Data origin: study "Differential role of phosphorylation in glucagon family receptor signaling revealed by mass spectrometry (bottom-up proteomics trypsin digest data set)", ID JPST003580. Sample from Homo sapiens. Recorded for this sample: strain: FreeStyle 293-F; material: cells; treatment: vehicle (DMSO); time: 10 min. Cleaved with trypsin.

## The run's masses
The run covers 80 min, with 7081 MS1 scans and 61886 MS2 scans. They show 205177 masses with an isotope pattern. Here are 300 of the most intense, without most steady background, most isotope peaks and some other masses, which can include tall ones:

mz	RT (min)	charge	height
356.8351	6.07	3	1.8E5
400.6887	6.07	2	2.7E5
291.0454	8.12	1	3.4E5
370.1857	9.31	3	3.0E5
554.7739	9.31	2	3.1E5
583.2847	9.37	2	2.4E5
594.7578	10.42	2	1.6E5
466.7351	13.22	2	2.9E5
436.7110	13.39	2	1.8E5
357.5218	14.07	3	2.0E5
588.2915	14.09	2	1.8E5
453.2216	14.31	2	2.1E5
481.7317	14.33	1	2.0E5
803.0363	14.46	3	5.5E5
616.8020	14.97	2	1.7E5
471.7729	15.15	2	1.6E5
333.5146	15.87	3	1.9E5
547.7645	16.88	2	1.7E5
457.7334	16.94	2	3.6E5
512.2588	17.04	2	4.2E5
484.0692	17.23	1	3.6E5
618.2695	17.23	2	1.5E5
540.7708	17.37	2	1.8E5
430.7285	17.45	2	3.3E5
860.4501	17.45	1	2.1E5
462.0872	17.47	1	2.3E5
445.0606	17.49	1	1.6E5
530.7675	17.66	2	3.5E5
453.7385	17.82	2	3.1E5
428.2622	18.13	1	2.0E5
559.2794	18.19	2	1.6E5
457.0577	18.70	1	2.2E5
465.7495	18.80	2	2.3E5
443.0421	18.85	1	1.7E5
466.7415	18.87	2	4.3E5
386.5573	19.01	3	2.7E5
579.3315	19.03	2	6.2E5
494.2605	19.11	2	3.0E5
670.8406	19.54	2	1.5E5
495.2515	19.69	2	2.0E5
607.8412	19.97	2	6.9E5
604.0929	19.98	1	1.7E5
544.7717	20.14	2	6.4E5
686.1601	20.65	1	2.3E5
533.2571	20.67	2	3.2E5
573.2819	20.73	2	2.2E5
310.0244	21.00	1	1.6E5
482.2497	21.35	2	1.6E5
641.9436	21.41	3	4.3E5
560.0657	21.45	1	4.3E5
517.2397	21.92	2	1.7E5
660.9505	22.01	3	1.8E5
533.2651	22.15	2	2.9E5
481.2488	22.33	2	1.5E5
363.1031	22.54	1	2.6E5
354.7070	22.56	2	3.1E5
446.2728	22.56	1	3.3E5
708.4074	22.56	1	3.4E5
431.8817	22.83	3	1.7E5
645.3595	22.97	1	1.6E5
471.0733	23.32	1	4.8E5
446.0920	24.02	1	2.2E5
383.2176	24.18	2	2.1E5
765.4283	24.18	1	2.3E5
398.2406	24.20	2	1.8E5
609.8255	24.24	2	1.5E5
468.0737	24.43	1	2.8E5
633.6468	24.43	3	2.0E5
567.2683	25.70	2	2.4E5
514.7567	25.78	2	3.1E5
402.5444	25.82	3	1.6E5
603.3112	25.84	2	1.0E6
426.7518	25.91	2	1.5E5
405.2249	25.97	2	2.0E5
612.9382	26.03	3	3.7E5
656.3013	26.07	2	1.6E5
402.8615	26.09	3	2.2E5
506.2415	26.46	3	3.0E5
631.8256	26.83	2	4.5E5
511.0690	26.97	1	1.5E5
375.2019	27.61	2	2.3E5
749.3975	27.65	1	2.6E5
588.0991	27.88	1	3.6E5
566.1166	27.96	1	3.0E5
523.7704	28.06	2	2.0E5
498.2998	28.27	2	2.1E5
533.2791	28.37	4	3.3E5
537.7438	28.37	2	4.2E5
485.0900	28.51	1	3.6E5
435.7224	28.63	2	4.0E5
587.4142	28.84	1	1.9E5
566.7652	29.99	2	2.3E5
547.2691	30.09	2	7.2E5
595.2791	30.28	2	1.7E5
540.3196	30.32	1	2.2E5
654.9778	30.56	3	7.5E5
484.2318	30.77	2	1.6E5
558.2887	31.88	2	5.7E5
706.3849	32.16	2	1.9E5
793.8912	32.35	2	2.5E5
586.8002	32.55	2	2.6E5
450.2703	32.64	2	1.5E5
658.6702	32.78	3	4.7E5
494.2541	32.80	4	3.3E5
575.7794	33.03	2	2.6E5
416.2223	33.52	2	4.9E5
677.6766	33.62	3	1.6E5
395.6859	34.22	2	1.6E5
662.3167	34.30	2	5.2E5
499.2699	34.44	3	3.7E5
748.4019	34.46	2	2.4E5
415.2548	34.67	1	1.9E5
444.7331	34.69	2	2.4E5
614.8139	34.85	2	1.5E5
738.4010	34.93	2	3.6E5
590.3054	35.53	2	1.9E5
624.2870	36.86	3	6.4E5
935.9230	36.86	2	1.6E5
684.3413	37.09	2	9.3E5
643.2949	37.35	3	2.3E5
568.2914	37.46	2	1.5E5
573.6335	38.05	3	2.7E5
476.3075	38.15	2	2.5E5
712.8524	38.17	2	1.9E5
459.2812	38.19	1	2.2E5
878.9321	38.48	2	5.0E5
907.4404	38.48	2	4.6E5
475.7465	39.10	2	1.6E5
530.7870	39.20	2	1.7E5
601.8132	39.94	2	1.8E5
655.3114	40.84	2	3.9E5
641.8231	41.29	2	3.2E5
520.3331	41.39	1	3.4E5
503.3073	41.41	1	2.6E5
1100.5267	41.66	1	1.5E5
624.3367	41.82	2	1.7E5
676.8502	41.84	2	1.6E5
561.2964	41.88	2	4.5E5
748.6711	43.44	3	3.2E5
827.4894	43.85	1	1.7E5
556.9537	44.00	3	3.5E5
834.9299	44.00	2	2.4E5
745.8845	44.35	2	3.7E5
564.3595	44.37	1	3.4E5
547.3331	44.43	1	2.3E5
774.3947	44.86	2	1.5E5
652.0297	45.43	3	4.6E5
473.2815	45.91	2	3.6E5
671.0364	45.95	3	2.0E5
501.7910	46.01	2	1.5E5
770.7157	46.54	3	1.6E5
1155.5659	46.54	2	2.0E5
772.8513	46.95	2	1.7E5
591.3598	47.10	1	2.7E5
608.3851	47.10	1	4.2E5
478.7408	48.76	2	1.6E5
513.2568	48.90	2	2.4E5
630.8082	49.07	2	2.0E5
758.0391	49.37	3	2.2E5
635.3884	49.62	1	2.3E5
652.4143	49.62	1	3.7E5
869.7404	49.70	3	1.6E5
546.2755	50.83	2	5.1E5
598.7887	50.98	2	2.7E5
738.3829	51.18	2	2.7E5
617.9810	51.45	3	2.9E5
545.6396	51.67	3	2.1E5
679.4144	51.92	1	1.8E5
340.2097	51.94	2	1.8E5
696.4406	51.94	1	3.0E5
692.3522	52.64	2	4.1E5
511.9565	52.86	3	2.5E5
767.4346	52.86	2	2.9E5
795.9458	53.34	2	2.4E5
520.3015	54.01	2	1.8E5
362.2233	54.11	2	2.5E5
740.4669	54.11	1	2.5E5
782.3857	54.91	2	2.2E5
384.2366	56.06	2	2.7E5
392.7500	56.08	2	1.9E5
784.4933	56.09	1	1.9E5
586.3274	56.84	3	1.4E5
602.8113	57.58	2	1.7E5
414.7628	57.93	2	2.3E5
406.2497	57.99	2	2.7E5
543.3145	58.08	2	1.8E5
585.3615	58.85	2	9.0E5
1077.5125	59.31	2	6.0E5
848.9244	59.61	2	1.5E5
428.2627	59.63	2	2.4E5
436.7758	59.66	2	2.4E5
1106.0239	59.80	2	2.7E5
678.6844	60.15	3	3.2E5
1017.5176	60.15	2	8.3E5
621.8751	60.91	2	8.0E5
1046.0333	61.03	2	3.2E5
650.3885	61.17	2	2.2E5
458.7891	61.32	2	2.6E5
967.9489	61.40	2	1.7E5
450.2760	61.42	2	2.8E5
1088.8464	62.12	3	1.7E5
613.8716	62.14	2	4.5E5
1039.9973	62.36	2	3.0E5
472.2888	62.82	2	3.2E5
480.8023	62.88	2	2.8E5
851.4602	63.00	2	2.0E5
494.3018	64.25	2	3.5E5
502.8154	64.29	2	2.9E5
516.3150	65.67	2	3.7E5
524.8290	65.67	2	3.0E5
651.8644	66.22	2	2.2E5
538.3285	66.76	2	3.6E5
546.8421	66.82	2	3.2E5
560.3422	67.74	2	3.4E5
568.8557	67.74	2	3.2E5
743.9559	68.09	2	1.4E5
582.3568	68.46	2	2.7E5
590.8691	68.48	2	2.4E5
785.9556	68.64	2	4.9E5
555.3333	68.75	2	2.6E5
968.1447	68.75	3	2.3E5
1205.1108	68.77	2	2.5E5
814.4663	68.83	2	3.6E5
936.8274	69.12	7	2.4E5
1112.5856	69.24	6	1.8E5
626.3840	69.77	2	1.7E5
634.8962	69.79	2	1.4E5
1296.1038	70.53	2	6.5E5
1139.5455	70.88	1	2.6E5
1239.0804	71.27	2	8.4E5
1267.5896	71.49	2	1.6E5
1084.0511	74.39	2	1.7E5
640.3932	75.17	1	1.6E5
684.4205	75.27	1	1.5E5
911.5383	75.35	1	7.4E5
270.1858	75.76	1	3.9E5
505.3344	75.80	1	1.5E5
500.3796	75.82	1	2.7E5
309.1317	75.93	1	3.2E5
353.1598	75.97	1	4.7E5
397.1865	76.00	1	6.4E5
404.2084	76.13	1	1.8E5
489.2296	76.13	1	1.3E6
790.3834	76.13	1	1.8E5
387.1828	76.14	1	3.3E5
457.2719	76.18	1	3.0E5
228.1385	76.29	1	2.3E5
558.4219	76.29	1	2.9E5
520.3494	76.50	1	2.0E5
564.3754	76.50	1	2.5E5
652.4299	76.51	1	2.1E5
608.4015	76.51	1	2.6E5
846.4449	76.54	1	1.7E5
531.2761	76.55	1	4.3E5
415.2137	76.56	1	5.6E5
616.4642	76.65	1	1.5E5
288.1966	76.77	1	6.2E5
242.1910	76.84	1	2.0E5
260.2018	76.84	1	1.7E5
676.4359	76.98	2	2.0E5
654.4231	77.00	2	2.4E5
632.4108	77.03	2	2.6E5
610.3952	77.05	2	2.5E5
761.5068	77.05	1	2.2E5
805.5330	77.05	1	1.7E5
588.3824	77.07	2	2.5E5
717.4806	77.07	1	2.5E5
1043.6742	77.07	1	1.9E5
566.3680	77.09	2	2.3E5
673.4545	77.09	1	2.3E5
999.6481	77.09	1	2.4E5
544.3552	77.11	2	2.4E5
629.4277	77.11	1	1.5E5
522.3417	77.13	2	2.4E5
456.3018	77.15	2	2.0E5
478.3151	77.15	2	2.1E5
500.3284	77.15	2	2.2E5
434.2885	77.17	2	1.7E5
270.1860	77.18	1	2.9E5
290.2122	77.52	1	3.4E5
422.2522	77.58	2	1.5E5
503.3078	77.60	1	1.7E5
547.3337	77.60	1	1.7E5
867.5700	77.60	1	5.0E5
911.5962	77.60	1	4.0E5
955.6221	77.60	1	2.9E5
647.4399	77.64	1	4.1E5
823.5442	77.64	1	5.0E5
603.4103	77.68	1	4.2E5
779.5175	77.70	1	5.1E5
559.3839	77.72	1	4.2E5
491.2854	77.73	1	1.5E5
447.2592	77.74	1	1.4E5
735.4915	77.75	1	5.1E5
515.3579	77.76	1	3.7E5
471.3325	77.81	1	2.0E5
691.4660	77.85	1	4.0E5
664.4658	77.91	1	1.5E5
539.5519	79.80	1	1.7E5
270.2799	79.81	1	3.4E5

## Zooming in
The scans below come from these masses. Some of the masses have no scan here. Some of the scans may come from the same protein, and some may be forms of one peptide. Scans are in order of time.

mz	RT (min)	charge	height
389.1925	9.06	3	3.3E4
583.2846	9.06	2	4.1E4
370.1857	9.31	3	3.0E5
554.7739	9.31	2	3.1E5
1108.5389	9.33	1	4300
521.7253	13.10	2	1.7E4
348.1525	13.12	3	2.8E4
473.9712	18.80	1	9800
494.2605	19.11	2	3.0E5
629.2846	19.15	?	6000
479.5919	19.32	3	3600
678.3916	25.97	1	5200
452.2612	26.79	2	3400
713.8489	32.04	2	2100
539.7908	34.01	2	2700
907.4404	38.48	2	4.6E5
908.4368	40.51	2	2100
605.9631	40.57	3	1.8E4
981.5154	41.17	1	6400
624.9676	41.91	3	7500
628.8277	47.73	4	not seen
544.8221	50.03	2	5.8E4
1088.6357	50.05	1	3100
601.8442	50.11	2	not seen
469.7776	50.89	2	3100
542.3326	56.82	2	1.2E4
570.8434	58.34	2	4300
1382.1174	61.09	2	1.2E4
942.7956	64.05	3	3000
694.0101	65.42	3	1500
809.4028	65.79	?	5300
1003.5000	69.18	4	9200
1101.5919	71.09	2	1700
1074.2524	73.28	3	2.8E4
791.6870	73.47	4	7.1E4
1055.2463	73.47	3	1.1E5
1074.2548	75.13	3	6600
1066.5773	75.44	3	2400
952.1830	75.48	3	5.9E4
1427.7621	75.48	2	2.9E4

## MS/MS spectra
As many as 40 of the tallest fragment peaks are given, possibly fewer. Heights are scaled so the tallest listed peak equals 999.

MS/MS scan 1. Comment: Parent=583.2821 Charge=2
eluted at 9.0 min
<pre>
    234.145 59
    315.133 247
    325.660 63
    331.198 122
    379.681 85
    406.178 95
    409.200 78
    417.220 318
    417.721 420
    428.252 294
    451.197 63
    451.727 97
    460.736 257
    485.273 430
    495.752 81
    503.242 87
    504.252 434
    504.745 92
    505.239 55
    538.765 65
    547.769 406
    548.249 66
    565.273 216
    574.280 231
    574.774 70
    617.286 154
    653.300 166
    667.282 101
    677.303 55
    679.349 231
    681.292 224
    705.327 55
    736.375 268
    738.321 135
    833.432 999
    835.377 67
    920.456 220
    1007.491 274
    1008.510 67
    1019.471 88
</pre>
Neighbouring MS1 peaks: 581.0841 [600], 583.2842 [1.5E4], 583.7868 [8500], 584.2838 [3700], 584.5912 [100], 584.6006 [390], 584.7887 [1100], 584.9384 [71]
Top candidate: ASSSPGH[+57.0215]GPPSK (strong)
Marked peaks: 234.145 = y2 +SK, 331.198 = y3 +P, 428.252 = y4 +P, 485.273 = y5 +G, 679.349 = y6 +H[+57.0215], 736.375 = y7 +G, 833.432 = y8 +P, 417.220 = y8^2, 920.456 = y9 +S, 460.736 = y9^2, 1007.491 = y10 +S, 504.252 = y10^2, 547.769 = y11^2 +S, 681.292 = b7, 738.321 = b8 +G, 835.377 = b9 +P, 1019.471 = b11 +PS, 451.727 = y9-18^2, 538.765 = y11-18^2, 315.133 = b4-18, 653.300 = a7, 574.280 = parent-18^2, 574.774 = parent-17^2

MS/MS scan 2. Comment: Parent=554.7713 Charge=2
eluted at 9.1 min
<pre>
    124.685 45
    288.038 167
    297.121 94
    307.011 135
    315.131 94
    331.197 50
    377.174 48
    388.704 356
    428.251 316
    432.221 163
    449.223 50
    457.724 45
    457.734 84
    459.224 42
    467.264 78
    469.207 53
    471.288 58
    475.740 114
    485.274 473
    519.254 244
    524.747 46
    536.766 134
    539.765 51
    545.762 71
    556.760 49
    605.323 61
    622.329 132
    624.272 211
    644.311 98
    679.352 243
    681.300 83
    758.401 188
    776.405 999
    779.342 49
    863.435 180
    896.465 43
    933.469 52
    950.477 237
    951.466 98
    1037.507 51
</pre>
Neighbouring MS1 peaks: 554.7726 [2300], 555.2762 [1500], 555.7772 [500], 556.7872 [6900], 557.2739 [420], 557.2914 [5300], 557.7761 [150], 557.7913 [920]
Relative to scan 1, this peptide measures about 57.02 Da lighter. Shared peaks include scan 1's y3, y4 and y5. Moved by the same mass: that scan's b7 to 624.272, b8 to 681.300, y6 to 622.329, y7 to 679.352, y8 to 776.405.
Top candidate: ASSSPGHGPPSK (very strong)
Marked peaks: 331.197 = y3 +PSK, 428.251 = y4 +P, 485.274 = y5 +G, 622.329 = y6 +H, 679.352 = y7 +G, 776.405 = y8 +P, 388.704 = y8^2, 863.435 = y9 +S, 432.221 = y9^2, 950.477 = y10 +S, 475.740 = y10^2, 1037.507 = y11 +S, 519.254 = y11^2, 624.272 = b7, 681.300 = b8 +G, 467.264 = y5-18, 758.401 = y8-18, 315.131 = b4-18, 469.207 = b6-18, 545.762 = parent-18^2

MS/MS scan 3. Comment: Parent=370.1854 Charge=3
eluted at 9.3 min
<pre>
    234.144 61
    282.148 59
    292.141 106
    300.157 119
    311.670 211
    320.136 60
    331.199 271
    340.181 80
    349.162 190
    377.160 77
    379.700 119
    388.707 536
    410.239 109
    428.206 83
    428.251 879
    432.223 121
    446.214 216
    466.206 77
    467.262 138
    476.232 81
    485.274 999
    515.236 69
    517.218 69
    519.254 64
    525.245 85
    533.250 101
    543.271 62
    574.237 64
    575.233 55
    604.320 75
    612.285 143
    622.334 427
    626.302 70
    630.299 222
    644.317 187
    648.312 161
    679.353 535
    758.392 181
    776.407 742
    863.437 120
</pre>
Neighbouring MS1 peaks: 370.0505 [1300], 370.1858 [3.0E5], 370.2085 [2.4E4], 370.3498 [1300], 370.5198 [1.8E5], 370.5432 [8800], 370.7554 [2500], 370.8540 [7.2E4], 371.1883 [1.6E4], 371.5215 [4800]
The same neutral mass as scan 2, in a different charge state and at about the same time. Recurring here: that scan's y5, y6, y7, y8, y8^2, y9, y9^2 and y11^2.
Top candidate: ASSSPGHGPPSK (very strong)
Marked peaks: 234.144 = y2 +SK, 331.199 = y3 +P, 428.251 = y4 +P, 485.274 = y5 +G, 622.334 = y6 +H, 311.670 = y6^2, 679.353 = y7 +G, 340.181 = y7^2, 776.407 = y8 +P, 388.707 = y8^2, 863.437 = y9 +S, 432.223 = y9^2, 519.254 = y11^2 +SS, 410.239 = y4-18, 467.262 = y5-18, 604.320 = y6-18, 758.392 = y8-18, 379.700 = y8-18^2, 282.148 = internal PPS, 292.141 = internal PGH, 349.162 = internal PGHG, 446.214 = internal PGHGP, 543.271 = internal PGHGPP

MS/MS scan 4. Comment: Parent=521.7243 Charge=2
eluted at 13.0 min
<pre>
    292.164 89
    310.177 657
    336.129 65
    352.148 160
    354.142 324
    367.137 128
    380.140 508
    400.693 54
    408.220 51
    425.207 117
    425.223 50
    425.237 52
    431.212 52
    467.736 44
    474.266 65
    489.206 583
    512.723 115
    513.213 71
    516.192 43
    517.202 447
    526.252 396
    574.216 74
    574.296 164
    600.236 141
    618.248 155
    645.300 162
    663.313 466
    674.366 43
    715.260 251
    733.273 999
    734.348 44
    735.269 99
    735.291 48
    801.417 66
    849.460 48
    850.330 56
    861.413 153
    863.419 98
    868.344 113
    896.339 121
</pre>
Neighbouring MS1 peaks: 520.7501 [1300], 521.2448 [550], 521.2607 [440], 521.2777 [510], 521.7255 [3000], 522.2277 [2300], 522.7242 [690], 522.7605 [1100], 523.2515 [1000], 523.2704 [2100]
Top candidate: [-17.0265]-QMHHTDYK (very strong)
Marked peaks: 310.177 = y2 +YK, 425.207 = y3 +D, 526.252 = y4 +T, 663.313 = y5 +H, 400.693 = y6^2 +H, 380.140 = b3 +[-17.0265]-QMH, 517.202 = b4 +H, 618.248 = b5 +T, 733.273 = b6 +D, 367.137 = b6^2, 896.339 = b7 +Y, 292.164 = y2-18, 645.300 = y5-18, 600.236 = b5-18, 715.260 = b6-18, 352.148 = a3, 489.206 = a4, 868.344 = a7, 512.723 = parent-18^2, 513.213 = parent-17^2, 336.129 = internal HTD-18, 354.142 = internal HTD

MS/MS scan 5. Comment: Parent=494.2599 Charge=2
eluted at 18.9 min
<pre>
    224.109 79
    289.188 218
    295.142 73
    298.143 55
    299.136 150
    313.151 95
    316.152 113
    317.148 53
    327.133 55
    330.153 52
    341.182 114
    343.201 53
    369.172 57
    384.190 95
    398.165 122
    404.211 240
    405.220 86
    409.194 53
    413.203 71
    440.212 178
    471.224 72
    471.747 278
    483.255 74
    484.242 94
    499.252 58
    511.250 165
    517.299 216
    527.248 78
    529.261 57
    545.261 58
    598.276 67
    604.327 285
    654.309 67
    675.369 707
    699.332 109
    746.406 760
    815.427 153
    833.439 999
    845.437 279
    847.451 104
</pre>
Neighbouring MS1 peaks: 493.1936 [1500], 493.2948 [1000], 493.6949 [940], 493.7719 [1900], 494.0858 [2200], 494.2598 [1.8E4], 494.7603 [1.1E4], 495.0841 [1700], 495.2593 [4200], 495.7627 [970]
Top candidate: no peptide assigned

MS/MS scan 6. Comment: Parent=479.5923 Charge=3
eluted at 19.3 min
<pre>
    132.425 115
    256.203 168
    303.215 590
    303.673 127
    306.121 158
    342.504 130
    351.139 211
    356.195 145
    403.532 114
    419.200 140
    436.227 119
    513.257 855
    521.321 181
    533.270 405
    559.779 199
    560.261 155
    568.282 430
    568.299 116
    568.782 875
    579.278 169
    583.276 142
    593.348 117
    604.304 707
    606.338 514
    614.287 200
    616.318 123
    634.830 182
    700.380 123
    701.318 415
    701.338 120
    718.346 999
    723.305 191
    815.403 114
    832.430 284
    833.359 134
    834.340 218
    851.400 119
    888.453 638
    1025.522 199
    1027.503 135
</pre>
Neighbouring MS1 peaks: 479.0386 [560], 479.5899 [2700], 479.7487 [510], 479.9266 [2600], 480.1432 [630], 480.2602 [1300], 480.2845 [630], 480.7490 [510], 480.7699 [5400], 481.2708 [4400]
Top candidate: [+57.0215]-LLQHGINADDKR (moderate)
Marked peaks: 303.215 = y2 +KR, 533.270 = y4 +DD, 604.304 = y5 +A, 718.346 = y6 +N, 888.453 = y8 +GI, 1025.522 = y9 +H, 513.257 = y9^2, 606.338 = b5, 303.673 = b5^2, 701.318 = y6-17, 568.282 = y10-18^2, 568.782 = y10-17^2, 256.203 = a2, 356.195 = internal GINA

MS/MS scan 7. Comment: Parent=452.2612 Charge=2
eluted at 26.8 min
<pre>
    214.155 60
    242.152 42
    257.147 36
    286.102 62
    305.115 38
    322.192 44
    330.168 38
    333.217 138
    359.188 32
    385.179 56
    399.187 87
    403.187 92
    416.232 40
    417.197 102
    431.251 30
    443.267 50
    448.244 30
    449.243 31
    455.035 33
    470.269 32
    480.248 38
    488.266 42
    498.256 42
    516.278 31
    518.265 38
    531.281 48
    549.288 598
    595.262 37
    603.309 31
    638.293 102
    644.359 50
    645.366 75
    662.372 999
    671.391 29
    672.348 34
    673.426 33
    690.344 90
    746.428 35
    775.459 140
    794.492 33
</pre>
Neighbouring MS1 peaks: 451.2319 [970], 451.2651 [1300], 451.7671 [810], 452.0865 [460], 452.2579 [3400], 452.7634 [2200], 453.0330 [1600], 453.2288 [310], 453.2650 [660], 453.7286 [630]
Top candidate: [+57.0215]-AIITDSVK (strong)
Marked peaks: 333.217 = y3 +SVK, 448.244 = y4 +D, 549.288 = y5 +T, 662.372 = y6 +I, 775.459 = y7 +I, 242.152 = b2 +[+57.0215]-AI, 531.281 = y5-18, 644.359 = y6-18, 214.155 = a2, 443.267 = parent-18^2, 330.168 = internal ITD, 403.187 = internal TDSV

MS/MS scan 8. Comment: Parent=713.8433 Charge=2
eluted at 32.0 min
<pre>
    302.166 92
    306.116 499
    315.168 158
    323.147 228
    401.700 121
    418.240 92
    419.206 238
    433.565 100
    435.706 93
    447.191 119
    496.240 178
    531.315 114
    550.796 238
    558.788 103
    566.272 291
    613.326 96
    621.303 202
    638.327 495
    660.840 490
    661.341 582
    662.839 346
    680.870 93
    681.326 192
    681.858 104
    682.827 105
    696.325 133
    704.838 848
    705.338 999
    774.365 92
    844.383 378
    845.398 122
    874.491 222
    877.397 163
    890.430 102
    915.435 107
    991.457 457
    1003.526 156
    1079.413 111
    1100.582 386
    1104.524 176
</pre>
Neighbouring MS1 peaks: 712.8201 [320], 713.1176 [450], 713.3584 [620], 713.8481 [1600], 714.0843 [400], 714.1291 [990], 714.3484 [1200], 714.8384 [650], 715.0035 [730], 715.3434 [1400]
Top candidate: [+57.0215]-QHLFYGQYEGK (weak); QH[+57.0215]LFYGQYEGK (very weak)
The fragments leave the site open.
Marked peaks (best match): 496.240 = y4, 681.326 = y6 +GQ, 844.383 = y7 +Y, 991.457 = y8 +F, 1104.524 = y9 +L, 621.303 = y10^2 +H, 323.147 = b2 +[+57.0215]-QH, 315.168 = y3-18, 306.116 = b2-17, 419.206 = b3-17, 566.272 = b4-17, 704.838 = parent-18^2, 705.338 = parent-17^2

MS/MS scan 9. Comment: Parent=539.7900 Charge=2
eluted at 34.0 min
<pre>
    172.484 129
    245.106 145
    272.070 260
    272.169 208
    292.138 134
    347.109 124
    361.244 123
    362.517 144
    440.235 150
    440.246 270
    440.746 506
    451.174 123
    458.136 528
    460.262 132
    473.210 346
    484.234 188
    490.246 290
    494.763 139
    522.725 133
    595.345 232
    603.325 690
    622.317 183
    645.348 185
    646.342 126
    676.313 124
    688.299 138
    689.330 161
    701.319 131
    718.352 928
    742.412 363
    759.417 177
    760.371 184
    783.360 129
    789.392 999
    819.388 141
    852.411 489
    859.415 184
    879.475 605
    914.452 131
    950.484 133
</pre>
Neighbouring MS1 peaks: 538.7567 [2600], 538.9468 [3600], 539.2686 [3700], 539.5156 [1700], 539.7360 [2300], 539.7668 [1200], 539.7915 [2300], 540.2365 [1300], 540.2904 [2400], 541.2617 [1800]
Top candidate: [+57.0215]-AAHFFSTLK (weak)
Marked peaks: 361.244 = y3 +TLK, 595.345 = y5 +FS, 742.412 = y6 +F, 879.475 = y7 +H, 440.235 = y7^2, 484.234 = b4, 819.388 = b7 +FST, 914.452 = b8-18

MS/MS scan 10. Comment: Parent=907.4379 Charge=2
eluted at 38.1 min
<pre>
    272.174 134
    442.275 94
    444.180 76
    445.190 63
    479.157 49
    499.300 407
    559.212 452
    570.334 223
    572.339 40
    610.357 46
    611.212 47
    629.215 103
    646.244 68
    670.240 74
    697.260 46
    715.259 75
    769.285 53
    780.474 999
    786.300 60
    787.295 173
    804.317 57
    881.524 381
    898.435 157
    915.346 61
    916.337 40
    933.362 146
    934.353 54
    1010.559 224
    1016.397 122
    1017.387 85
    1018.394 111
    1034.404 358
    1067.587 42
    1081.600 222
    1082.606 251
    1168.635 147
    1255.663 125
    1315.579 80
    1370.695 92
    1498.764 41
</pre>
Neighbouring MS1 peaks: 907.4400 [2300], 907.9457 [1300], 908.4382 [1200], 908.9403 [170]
Top candidate: [+57.0215]-GGGSQDSSAETPLAGGLPR (weak)
Marked peaks: 272.174 = y2 +PR, 442.275 = y4 +GL, 499.300 = y5 +G, 570.334 = y6 +A, 780.474 = y8 +PL, 881.524 = y9 +T, 1010.559 = y10 +E, 1081.600 = y11 +A, 1168.635 = y12 +S, 1255.663 = y13 +S, 1370.695 = y14 +D, 1498.764 = y15 +Q, 444.180 = b5, 559.212 = b6 +D, 646.244 = b7 +S, 804.317 = b9 +SA, 933.362 = b10 +E, 1034.404 = b11 +T, 1315.579 = b14 +PLA, 629.215 = b7-17, 715.259 = b8-18, 786.300 = b9-18, 787.295 = b9-17, 915.346 = b10-18, 916.337 = b10-17, 1016.397 = b11-18, 1017.387 = b11-17, 898.435 = parent-18^2, 1082.606 = y11 iso1

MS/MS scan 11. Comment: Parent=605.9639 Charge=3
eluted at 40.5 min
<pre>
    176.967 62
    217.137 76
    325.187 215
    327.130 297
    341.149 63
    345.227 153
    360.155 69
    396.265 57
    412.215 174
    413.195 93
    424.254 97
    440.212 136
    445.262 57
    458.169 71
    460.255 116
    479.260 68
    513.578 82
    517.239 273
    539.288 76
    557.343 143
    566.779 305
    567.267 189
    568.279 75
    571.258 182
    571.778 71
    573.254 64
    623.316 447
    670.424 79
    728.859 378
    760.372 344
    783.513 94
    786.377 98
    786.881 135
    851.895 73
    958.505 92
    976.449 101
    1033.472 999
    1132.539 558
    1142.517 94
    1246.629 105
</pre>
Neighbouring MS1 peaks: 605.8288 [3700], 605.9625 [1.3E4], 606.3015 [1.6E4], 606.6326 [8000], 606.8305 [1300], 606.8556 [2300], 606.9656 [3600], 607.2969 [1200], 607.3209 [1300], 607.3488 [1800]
Top candidate: IMDPNIVGSEHYDVAR (very strong)
Marked peaks: 345.227 = y3 +VAR, 460.255 = y4 +D, 623.316 = y5 +Y, 760.372 = y6 +H, 976.449 = y8 +SE, 1033.472 = y9 +G, 517.239 = y9^2, 1132.539 = y10 +V, 566.779 = y10^2, 728.859 = y13^2 +PNI, 786.377 = y14^2 +D, 851.895 = y15^2 +M, 360.155 = b3 +IMD, 571.258 = b5 +PN, 217.137 = a2, 325.187 = internal PNI, 327.130 = internal DPN, 424.254 = internal PNIV, 440.212 = internal DPNI, 458.169 = internal MDPN, 786.881 = y14^2 iso1

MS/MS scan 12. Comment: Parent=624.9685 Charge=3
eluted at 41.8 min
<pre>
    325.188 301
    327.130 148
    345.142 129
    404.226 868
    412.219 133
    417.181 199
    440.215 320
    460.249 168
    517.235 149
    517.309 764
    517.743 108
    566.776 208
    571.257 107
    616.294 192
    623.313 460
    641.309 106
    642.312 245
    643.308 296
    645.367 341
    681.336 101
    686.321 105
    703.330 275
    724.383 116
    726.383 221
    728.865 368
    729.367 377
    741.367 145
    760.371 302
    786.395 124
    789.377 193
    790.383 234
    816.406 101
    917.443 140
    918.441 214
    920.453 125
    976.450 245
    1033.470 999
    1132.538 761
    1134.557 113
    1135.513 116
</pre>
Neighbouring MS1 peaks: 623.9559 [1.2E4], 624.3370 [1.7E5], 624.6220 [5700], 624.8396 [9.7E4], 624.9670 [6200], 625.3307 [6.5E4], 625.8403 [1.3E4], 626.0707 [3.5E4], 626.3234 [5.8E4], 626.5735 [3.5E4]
Top candidate: [+57.0215]-IMDPNIVGSEHYDVAR (very weak)
Marked peaks: 460.249 = y4, 623.313 = y5 +Y, 760.371 = y6 +H, 976.450 = y8 +SE, 1033.470 = y9 +G, 517.235 = y9^2, 1132.538 = y10 +V, 566.776 = y10^2, 728.865 = y13^2 +PNI, 417.181 = b3 +[+57.0215]-IMD, 741.367 = b6 +PNI, 325.188 = internal PNI, 327.130 = internal DPN, 440.215 = internal DPNI, 729.367 = y13^2 iso1

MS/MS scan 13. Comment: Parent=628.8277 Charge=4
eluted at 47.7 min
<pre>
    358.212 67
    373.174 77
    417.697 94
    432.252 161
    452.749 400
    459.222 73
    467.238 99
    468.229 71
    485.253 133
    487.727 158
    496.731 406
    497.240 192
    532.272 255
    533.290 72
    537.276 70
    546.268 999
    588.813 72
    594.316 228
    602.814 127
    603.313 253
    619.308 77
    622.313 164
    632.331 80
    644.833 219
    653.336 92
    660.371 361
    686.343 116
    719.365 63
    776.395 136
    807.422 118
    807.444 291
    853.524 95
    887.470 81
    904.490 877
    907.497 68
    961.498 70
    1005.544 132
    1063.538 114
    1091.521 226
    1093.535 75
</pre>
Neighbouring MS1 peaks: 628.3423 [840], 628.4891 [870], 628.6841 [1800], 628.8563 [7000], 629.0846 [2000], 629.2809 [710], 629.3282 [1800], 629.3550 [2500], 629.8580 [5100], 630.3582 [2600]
Top candidate: HFSIHPDTGVITTTTPFLDREK (very strong)
Marked peaks: 432.252 = y3 +REK, 660.371 = y5 +LD, 807.444 = y6 +F, 904.490 = y7 +P, 452.749 = y7^2, 1005.544 = y8 +T, 485.253 = b4, 622.313 = b5 +H, 719.365 = b6 +P, 417.697 = b7^2 +D, 468.229 = b8^2 +T, 496.731 = b9^2 +G, 1091.521 = b10 +V, 546.268 = b10^2, 602.814 = b11^2 +I, 653.336 = b12^2 +T, 887.470 = y7-17, 467.238 = b4-18, 459.222 = b8-18^2, 487.727 = b9-18^2, 594.316 = a5, 1063.538 = a10, 358.212 = internal PFL, 373.174 = internal DTGV

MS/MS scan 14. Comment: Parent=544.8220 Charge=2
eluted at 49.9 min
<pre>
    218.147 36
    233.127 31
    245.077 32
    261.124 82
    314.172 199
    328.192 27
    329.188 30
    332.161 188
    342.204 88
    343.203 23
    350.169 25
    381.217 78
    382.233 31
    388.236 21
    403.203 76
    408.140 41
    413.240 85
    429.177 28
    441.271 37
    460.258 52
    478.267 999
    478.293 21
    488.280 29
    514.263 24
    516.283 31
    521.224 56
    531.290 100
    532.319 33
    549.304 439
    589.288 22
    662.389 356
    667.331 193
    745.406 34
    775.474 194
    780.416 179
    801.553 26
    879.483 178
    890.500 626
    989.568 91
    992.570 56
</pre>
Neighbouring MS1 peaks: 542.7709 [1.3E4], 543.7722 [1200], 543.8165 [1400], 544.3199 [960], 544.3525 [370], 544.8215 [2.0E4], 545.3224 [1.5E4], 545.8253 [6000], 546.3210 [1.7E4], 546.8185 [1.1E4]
Top candidate: VVDLLAPYAK (very strong)
Marked peaks: 218.147 = y2 +AK, 381.217 = y3 +Y, 478.267 = y4 +P, 549.304 = y5 +A, 662.389 = y6 +L, 775.474 = y7 +L, 388.236 = y7^2, 890.500 = y8 +D, 989.568 = y9 +V, 314.172 = b3 +VVD, 460.258 = y4-18, 233.127 = internal PY-28, 261.124 = internal PY, 332.161 = internal APY, 342.204 = internal DLL, 413.240 = internal DLLA, 441.271 = internal VDLL

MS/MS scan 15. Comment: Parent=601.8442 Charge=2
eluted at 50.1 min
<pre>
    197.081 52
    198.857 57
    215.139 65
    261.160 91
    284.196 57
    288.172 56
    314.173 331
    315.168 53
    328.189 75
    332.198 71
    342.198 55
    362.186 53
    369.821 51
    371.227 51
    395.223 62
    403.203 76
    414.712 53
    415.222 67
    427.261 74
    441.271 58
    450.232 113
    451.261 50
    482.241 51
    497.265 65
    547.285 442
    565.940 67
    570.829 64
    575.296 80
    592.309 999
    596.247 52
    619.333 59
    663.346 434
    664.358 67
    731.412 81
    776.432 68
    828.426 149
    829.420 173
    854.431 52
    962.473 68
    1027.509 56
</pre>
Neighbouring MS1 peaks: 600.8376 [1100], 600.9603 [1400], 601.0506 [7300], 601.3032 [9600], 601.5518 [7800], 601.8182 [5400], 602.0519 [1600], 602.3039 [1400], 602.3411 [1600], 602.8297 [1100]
Compared with scan 14, this peptide measures about 114.04 Da heavier. Recurring here: scan 14's b3. Shifted by that mass: scan 14's y2 to 332.198 (y4 here), y4 to 592.309 (y6 here), y5 to 663.346 (y7 here), y6 to 776.432 (y8 here).
Top candidate: VVDLLAPYAKGG (very strong)
Marked peaks: 261.160 = y3 +KGG, 332.198 = y4 +A, 592.309 = y6 +PY, 663.346 = y7 +A, 776.432 = y8 +L, 314.173 = b3 +VVD, 427.261 = b4 +L, 315.168 = y4-17, 575.296 = y6-17, 328.189 = internal VDL, 403.203 = internal APYA, 441.271 = internal VDLL

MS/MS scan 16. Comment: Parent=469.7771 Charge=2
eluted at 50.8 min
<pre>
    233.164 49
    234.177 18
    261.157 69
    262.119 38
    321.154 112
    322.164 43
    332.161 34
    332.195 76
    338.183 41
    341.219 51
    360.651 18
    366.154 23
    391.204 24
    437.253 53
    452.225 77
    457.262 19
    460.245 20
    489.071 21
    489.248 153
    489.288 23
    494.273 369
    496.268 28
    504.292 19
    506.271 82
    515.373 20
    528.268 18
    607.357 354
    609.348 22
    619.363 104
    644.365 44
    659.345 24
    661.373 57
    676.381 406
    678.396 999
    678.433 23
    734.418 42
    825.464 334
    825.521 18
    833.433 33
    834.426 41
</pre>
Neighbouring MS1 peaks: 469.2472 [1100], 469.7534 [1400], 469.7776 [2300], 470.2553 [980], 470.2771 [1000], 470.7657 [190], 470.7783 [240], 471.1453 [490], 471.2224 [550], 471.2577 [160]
Top candidate: LFALGVYR (very strong)
Marked peaks: 338.183 = y2 +YR, 437.253 = y3 +V, 494.273 = y4 +G, 607.357 = y5 +L, 678.396 = y6 +A, 825.464 = y7 +F, 261.157 = b2 +LF, 332.195 = b3 +A, 321.154 = y2-17, 661.373 = y6-17, 233.164 = a2, 341.219 = internal ALGV

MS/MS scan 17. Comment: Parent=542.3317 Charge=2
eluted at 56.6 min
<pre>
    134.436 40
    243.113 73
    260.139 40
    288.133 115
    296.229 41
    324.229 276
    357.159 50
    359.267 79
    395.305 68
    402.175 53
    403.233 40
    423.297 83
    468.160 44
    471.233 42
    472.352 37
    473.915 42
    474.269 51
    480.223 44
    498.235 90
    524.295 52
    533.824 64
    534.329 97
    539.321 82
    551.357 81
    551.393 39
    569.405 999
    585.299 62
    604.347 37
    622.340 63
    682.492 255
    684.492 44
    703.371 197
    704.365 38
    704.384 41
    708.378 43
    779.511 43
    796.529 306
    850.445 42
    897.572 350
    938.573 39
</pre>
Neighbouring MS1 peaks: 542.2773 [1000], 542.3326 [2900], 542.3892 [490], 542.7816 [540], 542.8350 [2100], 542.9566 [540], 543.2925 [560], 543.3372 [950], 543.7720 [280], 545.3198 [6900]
Top candidate: WTNIPLLVK (very strong)
Marked peaks: 359.267 = y3 +LVK, 472.352 = y4 +L, 569.405 = y5 +P, 682.492 = y6 +I, 796.529 = y7 +N, 897.572 = y8 +T, 288.133 = b2 +WT, 402.175 = b3 +N, 779.511 = y7-17, 498.235 = b4-17, 708.378 = b6-17, 260.139 = a2, 533.824 = parent-17^2, 324.229 = internal IPL, 423.297 = internal PLLV

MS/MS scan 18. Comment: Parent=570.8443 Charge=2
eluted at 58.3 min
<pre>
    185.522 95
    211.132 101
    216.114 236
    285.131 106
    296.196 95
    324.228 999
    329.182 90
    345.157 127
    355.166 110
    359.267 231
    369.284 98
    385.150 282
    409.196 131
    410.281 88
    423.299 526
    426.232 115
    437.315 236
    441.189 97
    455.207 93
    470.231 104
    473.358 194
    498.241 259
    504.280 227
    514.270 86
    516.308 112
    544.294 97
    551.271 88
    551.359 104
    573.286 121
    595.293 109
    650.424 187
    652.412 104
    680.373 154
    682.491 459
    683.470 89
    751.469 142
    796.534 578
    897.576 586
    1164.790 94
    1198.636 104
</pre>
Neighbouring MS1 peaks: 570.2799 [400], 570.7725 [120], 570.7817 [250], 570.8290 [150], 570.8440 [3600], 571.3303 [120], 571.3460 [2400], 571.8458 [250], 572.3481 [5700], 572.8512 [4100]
Against scan 17, this peptide measures about 57.03 Da heavier. The peaks in common include that scan's y3, y6, y7 and y8. Shifted by that mass: that scan's b2 to 345.157.
Top candidate: [+57.0215]-WTNIPLLVK (strong)
Marked peaks: 359.267 = y3 +LVK, 682.491 = y6 +IPL, 796.534 = y7 +N, 897.576 = y8 +T, 345.157 = b2 +[+57.0215]-WT, 441.189 = b3-18, 216.114 = a1, 324.228 = internal IPL, 329.182 = internal TNI, 423.299 = internal PLLV, 437.315 = internal IPLL

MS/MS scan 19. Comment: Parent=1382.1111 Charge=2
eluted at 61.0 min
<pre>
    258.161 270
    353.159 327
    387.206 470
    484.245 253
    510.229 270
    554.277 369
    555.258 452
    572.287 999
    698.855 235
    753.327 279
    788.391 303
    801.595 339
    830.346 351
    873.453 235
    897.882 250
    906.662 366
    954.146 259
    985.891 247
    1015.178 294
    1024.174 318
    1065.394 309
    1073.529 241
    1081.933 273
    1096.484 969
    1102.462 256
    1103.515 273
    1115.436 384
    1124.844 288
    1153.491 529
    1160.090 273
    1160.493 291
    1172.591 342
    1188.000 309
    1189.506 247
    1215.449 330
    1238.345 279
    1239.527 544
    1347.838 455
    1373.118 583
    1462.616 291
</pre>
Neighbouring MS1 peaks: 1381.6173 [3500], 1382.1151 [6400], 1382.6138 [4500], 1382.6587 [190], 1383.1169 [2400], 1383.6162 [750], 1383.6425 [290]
Top candidate: VWTANPQQ[+0.9840]FVEDEDDDTFSYTVR (weak); VWTANPQ[+0.9840]QFVEDEDDDTFSYTVR (weak)
The fragments leave the site open.
Marked peaks (best match): 873.453 = y7, 1103.515 = y9 +DD, 1462.616 = y12 +DED, 1096.484 = y18^2, 1153.491 = y19^2 +N, 1239.527 = y21^2 +TA, 387.206 = b3 +VWT, 572.287 = b5 +AN, 1073.529 = b9, 1172.591 = b10 +V, 554.277 = b5-18, 555.258 = b5-17, 258.161 = a2, 1373.118 = parent-18^2

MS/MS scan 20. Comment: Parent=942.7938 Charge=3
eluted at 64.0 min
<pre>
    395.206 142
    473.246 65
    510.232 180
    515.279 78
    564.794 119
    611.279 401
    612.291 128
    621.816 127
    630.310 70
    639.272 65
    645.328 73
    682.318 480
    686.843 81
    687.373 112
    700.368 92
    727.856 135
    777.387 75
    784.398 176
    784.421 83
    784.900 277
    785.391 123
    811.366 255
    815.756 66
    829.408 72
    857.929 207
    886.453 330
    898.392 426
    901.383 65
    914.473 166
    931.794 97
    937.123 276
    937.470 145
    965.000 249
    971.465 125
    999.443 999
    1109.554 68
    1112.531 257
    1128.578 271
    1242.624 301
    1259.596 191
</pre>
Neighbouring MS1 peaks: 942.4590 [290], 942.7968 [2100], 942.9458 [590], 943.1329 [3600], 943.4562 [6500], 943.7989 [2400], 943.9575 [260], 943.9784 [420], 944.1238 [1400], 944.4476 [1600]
Top candidate: [+57.0215]-KLSEEEILENPDLFLTSEATDYGR (very weak); KLSE[+57.0215]EEILENPDLFLTSEATDYGR (very weak)
The fragments leave the site open.
Marked peaks (best match): 395.206 = y3 +YGR, 510.232 = y4 +D, 611.279 = y5 +T, 682.318 = y6 +A, 811.366 = y7 +E, 898.392 = y8 +S, 999.443 = y9 +T, 1112.531 = y10 +L, 1259.596 = y11 +F, 686.843 = y12^2 +L, 515.279 = b4, 886.453 = b7 +EEI, 1128.578 = b9 +LE, 564.794 = b9^2, 1242.624 = b10 +N, 621.816 = b10^2, 727.856 = b12^2 +PD, 784.398 = b13^2 +L, 857.929 = b14^2 +F, 914.473 = b15^2 +L, 965.000 = b16^2 +T, 937.123 = parent-17^3, 687.373 = internal PDLFLT, 784.900 = b13^2 iso1

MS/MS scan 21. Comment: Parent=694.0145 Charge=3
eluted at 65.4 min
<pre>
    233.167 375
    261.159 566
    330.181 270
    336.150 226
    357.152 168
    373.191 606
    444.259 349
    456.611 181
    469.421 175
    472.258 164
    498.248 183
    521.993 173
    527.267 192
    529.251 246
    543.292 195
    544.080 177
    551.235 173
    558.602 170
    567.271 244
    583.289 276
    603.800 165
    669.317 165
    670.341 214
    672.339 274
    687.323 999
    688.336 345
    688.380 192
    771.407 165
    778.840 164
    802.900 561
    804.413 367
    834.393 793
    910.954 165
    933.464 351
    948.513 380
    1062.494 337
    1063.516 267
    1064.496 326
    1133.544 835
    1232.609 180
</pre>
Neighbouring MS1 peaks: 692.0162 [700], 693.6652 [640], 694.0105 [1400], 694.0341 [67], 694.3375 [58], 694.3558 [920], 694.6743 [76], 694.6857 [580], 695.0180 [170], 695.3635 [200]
Top candidate: FLSQPFQVAEVFTGH[+57.0215]MGK (weak); FLSQPFQVAEVFTGHM[+57.0215]GK (very weak)
The fragments leave the site open.
Marked peaks (best match): 529.251 = y4, 687.323 = y6 +TG, 834.393 = y7 +F, 933.464 = y8 +V, 1062.494 = y9 +E, 1133.544 = y10 +A, 567.271 = y10^2, 1232.609 = y11 +V, 802.900 = y14^2 +PFQ, 261.159 = b2 +FL, 669.317 = y6-18, 330.181 = b3-18, 233.167 = a2, 688.336 = parent-17^3, 472.258 = internal PFQV, 543.292 = internal PFQVA, 672.339 = internal PFQVAE

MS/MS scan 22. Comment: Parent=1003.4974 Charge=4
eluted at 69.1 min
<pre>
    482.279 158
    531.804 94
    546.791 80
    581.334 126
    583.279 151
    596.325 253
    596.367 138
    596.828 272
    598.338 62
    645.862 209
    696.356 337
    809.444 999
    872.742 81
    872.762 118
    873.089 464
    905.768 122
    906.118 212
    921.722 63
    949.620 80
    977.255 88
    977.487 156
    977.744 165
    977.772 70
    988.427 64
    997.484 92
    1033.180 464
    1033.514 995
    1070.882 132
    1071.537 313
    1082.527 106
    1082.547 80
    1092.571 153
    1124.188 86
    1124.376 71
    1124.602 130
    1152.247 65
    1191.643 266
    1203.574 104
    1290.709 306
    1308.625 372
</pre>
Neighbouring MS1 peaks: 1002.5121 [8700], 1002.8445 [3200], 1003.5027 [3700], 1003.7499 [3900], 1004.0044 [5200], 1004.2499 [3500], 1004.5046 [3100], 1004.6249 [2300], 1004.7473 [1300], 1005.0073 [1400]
Top candidate: unassigned

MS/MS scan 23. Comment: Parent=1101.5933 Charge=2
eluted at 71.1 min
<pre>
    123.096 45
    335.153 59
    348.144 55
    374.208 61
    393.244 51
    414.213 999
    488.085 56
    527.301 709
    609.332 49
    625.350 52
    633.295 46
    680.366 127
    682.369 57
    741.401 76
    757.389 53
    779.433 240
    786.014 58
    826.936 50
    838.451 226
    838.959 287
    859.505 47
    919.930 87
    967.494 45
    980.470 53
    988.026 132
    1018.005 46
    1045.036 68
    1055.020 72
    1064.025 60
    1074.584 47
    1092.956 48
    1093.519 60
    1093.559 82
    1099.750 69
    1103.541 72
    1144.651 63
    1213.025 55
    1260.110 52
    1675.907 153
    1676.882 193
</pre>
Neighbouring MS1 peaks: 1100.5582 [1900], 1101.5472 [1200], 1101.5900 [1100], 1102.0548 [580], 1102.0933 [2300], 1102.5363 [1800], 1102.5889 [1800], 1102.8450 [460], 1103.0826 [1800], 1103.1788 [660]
Top candidate: [+57.0215]-AVWLPGSQTELAIVTADFVK (weak)
Marked peaks: 393.244 = y3 +FVK, 680.366 = y6 +TAD, 779.433 = y7 +V, 1675.907 = y16, 838.451 = y16^2, 988.026 = y18^2 +WL, 414.213 = b3 +[+57.0215]-AVW, 527.301 = b4 +L, 980.470 = b9-17, 1676.882 = b16-18, 838.959 = y16^2 iso1

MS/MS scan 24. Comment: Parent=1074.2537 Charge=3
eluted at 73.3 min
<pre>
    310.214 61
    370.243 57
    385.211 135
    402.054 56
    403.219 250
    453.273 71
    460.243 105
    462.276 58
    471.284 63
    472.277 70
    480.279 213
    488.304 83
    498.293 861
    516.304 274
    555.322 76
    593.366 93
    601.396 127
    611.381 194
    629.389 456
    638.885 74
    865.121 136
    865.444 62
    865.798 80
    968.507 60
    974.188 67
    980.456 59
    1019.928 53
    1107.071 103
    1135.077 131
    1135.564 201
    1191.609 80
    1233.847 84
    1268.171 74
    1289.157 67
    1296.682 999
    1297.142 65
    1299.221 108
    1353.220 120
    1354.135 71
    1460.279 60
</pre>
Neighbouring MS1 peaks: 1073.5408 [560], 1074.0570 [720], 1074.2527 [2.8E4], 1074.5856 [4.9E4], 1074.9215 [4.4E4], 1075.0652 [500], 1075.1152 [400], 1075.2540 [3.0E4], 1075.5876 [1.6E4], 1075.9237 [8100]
Top candidate: STLTLIPLLGVHEVVFAFVTDEH[+57.0215]AQGTLR (very weak); STLTLIPLLGVHEVVFAFVTDE[+57.0215]HAQGTLR (very weak)
The fragments leave the site open.
Marked peaks (best match): 968.507 = y8, 1135.077 = y20^2, 1191.609 = y21^2 +L, 1296.682 = y23^2 +PL, 1353.220 = y24^2 +I, 1460.279 = y26^2 +TL, 403.219 = b4, 516.304 = b5 +L, 629.389 = b6 +I, 865.444 = y15-18^2, 385.211 = b4-18, 498.293 = b5-18, 611.381 = b6-18, 601.396 = a6

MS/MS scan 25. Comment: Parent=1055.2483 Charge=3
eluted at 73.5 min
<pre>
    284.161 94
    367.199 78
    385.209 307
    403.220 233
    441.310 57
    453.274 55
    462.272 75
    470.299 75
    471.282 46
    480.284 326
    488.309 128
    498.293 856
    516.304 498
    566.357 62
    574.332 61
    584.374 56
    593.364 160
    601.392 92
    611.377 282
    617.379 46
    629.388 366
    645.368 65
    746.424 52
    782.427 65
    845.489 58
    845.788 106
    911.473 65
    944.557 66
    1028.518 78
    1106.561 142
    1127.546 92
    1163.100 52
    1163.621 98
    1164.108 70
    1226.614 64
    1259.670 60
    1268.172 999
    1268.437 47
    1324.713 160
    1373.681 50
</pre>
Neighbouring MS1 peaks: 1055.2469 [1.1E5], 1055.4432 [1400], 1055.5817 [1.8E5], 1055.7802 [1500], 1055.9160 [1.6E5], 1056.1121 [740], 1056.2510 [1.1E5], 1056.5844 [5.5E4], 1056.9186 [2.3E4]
Top candidate: STLTLIPLLGVHEVVFAFVTDEHAQGTLR (strong)
Marked peaks: 574.332 = y5, 645.368 = y6 +A, 782.427 = y7 +H, 911.473 = y8 +E, 1127.546 = y10 +TD, 1226.614 = y11 +V, 1373.681 = y12 +F, 1028.518 = y18^2, 1106.561 = y20^2 +GV, 1163.100 = y21^2 +L, 1268.172 = y23^2 +PL, 1324.713 = y24^2 +I, 403.220 = b4, 516.304 = b5 +L, 629.388 = b6 +I, 1259.670 = y23-17^2, 284.161 = b3-18, 385.209 = b4-18, 498.293 = b5-18, 611.377 = b6-18, 488.309 = a5, 601.392 = a6, 441.310 = internal LTLI, 617.379 = internal PLLGVH

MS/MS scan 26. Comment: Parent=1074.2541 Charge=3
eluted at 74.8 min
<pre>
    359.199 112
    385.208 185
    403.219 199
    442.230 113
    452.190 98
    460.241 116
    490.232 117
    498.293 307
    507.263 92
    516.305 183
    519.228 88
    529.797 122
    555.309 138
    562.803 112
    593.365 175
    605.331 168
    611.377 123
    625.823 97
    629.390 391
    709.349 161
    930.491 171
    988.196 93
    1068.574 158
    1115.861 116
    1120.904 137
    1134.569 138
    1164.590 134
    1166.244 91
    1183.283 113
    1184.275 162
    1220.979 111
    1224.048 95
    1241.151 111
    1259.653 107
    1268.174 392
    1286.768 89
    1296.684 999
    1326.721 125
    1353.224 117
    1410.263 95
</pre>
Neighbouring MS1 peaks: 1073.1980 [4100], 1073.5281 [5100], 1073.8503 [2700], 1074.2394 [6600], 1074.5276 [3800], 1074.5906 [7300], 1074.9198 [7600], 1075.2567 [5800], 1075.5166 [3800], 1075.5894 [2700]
Top candidate: STLTLIPLLGVHEVVFAFVTDEH[+57.0215]AQGTLR (very weak); STLTLIPLLGVH[+57.0215]EVVFAFVTDEHAQGTLR (very weak)
The fragments leave the site open.
Marked peaks (best match): 1296.684 = y23^2, 1353.224 = y24^2 +I, 403.219 = b4, 516.305 = b5 +L, 629.390 = b6 +I, 385.208 = b4-18, 498.293 = b5-18, 611.377 = b6-18, 1068.574 = parent-17^3

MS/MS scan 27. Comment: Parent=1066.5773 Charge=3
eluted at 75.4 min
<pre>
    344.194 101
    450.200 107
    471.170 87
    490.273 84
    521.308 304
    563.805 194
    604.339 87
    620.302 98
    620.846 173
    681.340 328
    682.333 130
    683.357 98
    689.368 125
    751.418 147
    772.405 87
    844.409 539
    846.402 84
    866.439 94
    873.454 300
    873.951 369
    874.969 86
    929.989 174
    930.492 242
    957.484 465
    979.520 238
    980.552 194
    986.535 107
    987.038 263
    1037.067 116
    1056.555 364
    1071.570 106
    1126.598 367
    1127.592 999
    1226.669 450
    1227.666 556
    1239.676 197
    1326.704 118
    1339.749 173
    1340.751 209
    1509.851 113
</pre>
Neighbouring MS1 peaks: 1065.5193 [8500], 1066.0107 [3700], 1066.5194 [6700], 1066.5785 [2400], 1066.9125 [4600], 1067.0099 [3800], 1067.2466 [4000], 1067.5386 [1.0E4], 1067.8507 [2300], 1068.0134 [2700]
Top candidate: [+57.0215]-SAKLFFDLFLSSFQGLLVAVLYC[+57.0215]FLNK (weak)
Marked peaks: 521.308 = y4, 681.340 = y5 +C[+57.0215], 844.409 = y6 +Y, 957.484 = y7 +L, 1056.555 = y8 +V, 1127.592 = y9 +A, 1226.669 = y10 +V, 1339.749 = y11 +L, 1509.851 = y13 +GL, 344.194 = b3 +[+57.0215]-SAK, 604.339 = b5 +LF, 751.418 = b6 +F, 866.439 = b7 +D, 979.520 = b8 +L, 490.273 = b8^2, 1126.598 = b9 +F, 563.805 = b9^2, 1239.676 = b10 +L, 1326.704 = b11 +S, 873.454 = b15^2, 929.989 = b16^2 +L, 986.535 = b17^2 +L, 1071.570 = b19^2 +VA, 772.405 = b13-17^2, 450.200 = internal SSFQ, 471.170 = internal YC[+57.0215]F, 873.951 = b15^2 iso1, 930.492 = b16^2 iso1, 1227.666 = y10 iso1, 1340.751 = y11 iso1

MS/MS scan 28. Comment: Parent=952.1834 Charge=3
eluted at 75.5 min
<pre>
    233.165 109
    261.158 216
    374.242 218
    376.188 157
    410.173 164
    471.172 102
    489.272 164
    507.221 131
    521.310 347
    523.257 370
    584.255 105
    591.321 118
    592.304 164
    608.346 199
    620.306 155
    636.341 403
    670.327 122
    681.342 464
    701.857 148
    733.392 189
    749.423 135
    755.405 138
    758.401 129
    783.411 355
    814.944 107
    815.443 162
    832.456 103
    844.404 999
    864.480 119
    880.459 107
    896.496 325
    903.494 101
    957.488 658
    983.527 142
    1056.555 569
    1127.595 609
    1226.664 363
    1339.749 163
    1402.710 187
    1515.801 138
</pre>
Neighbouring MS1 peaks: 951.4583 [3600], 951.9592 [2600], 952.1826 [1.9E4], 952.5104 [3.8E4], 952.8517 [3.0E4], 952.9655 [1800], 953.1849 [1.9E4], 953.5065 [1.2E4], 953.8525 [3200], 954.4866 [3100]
Top candidate: LFFDLFLSSFQGLLVAVLYC[+57.0215]FLNK (very strong)
Marked peaks: 374.242 = y3 +LNK, 521.310 = y4 +F, 681.342 = y5 +C[+57.0215], 844.404 = y6 +Y, 957.488 = y7 +L, 1056.555 = y8 +V, 1127.595 = y9 +A, 1226.664 = y10 +V, 1339.749 = y11 +L, 261.158 = b2 +LF, 523.257 = b4 +FD, 636.341 = b5 +L, 783.411 = b6 +F, 896.496 = b7 +L, 983.527 = b8 +S, 1402.710 = b12, 1515.801 = b13 +L, 233.165 = a2, 608.346 = a5, 376.188 = internal FDL, 410.173 = internal FFD, 471.172 = internal YC[+57.0215]F, 489.272 = internal DLFL, 584.255 = internal LYC[+57.0215]F

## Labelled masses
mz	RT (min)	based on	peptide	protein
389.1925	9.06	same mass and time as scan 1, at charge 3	ASSSPGH[+57.0215]GPPSK	GCGR
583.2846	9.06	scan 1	ASSSPGH[+57.0215]GPPSK	GCGR
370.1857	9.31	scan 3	ASSSPGHGPPSK	GCGR
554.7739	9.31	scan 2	ASSSPGHGPPSK	GCGR
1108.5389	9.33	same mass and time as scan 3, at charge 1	ASSSPGHGPPSK	GCGR
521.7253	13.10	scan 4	[-17.0265]-QMHHTDYK	GCGR
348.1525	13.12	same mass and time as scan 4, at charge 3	[-17.0265]-QMHHTDYK	GCGR
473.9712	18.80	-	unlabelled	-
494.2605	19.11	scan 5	unlabelled	-
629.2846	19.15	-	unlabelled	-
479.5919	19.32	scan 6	[+57.0215]-LLQHGINADDKR (uncertain)	IPO9, if the peptide is right
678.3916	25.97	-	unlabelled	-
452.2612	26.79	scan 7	[+57.0215]-AIITDSVK	IPO9
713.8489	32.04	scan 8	[+57.0215]-QHLFYGQYEGK (only a guess)	IPO9, if the peptide is right
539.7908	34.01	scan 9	[+57.0215]-AAHFFSTLK (uncertain)	AGK, if the peptide is right
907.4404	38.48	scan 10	[+57.0215]-GGGSQDSSAETPLAGGLPR (uncertain)	GCGR, if the peptide is right
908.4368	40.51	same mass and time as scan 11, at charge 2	IMDPNIVGSEHYDVAR	ATP5F1B
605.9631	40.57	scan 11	IMDPNIVGSEHYDVAR	ATP5F1B
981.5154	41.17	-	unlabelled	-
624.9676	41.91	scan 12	[+57.0215]-IMDPNIVGSEHYDVAR (only a guess)	ATP5F1B, if the peptide is right
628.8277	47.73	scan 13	HFSIHPDTGVITTTTPFLDREK	DSC1, a contaminant
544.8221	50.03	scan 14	VVDLLAPYAK	ATP5F1B
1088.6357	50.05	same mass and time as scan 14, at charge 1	VVDLLAPYAK	ATP5F1B
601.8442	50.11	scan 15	VVDLLAPYAKGG	ATP5F1B
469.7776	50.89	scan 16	LFALGVYR	KDELR1
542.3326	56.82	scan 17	WTNIPLLVK	IPO9
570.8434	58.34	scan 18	[+57.0215]-WTNIPLLVK	IPO9
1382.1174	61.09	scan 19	VWTANPQQ[+0.9840]FVEDEDDDTFSYTVR (site uncertain)	IPO9
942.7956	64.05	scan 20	[+57.0215]-KLSEEEILENPDLFLTSEATDYGR (only a guess)	RCN2, if the peptide is right
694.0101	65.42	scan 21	FLSQPFQVAEVFTGH[+57.0215]MGK (uncertain)	ATP5F1B, if the peptide is right
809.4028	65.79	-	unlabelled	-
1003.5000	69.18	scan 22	unlabelled	-
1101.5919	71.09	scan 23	[+57.0215]-AVWLPGSQTELAIVTADFVK (only a guess)	UBR4, if the peptide is right
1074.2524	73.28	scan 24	STLTLIPLLGVHEVVFAFVTDEH[+57.0215]AQGTLR (only a guess)	GCGR, if the peptide is right
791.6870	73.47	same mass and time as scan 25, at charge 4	STLTLIPLLGVHEVVFAFVTDEHAQGTLR	GCGR
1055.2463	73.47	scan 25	STLTLIPLLGVHEVVFAFVTDEHAQGTLR	GCGR
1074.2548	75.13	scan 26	STLTLIPLLGVHEVVFAFVTDEH[+57.0215]AQGTLR (only a guess)	GCGR, if the peptide is right
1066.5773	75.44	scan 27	[+57.0215]-SAKLFFDLFLSSFQGLLVAVLYC[+57.0215]FLNK (only a guess)	GCGR, if the peptide is right
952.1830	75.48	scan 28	LFFDLFLSSFQGLLVAVLYC[+57.0215]FLNK	GCGR
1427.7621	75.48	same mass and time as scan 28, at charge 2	LFFDLFLSSFQGLLVAVLYC[+57.0215]FLNK	GCGR

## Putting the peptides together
- Scans 1, 2, 3, 4, 25 and 28: 4 peptides of Glucagon receptor (GCGR, P47871). These scans cover residues 337-344, 350-378, 382-405 and 435-446 of its 477 residues. Scans 10, 24, 26 and 27 may belong here too.
- Scans 7, 17, 18 and 19: 3 peptides of Importin-9 (IPO9, Q96P70). These scans cover residues 377-399, 459-466 and 908-916 of its 1041 residues. Scans 6 and 8 may belong here too.
- Scans 11, 14 and 15: 3 peptides of ATP synthase F(1) complex subunit beta, mitochondrial (ATP5F1B, P06576). These scans cover residues 189-200 and 407-422 of its 529 residues. Scans 12 and 21 may belong here too.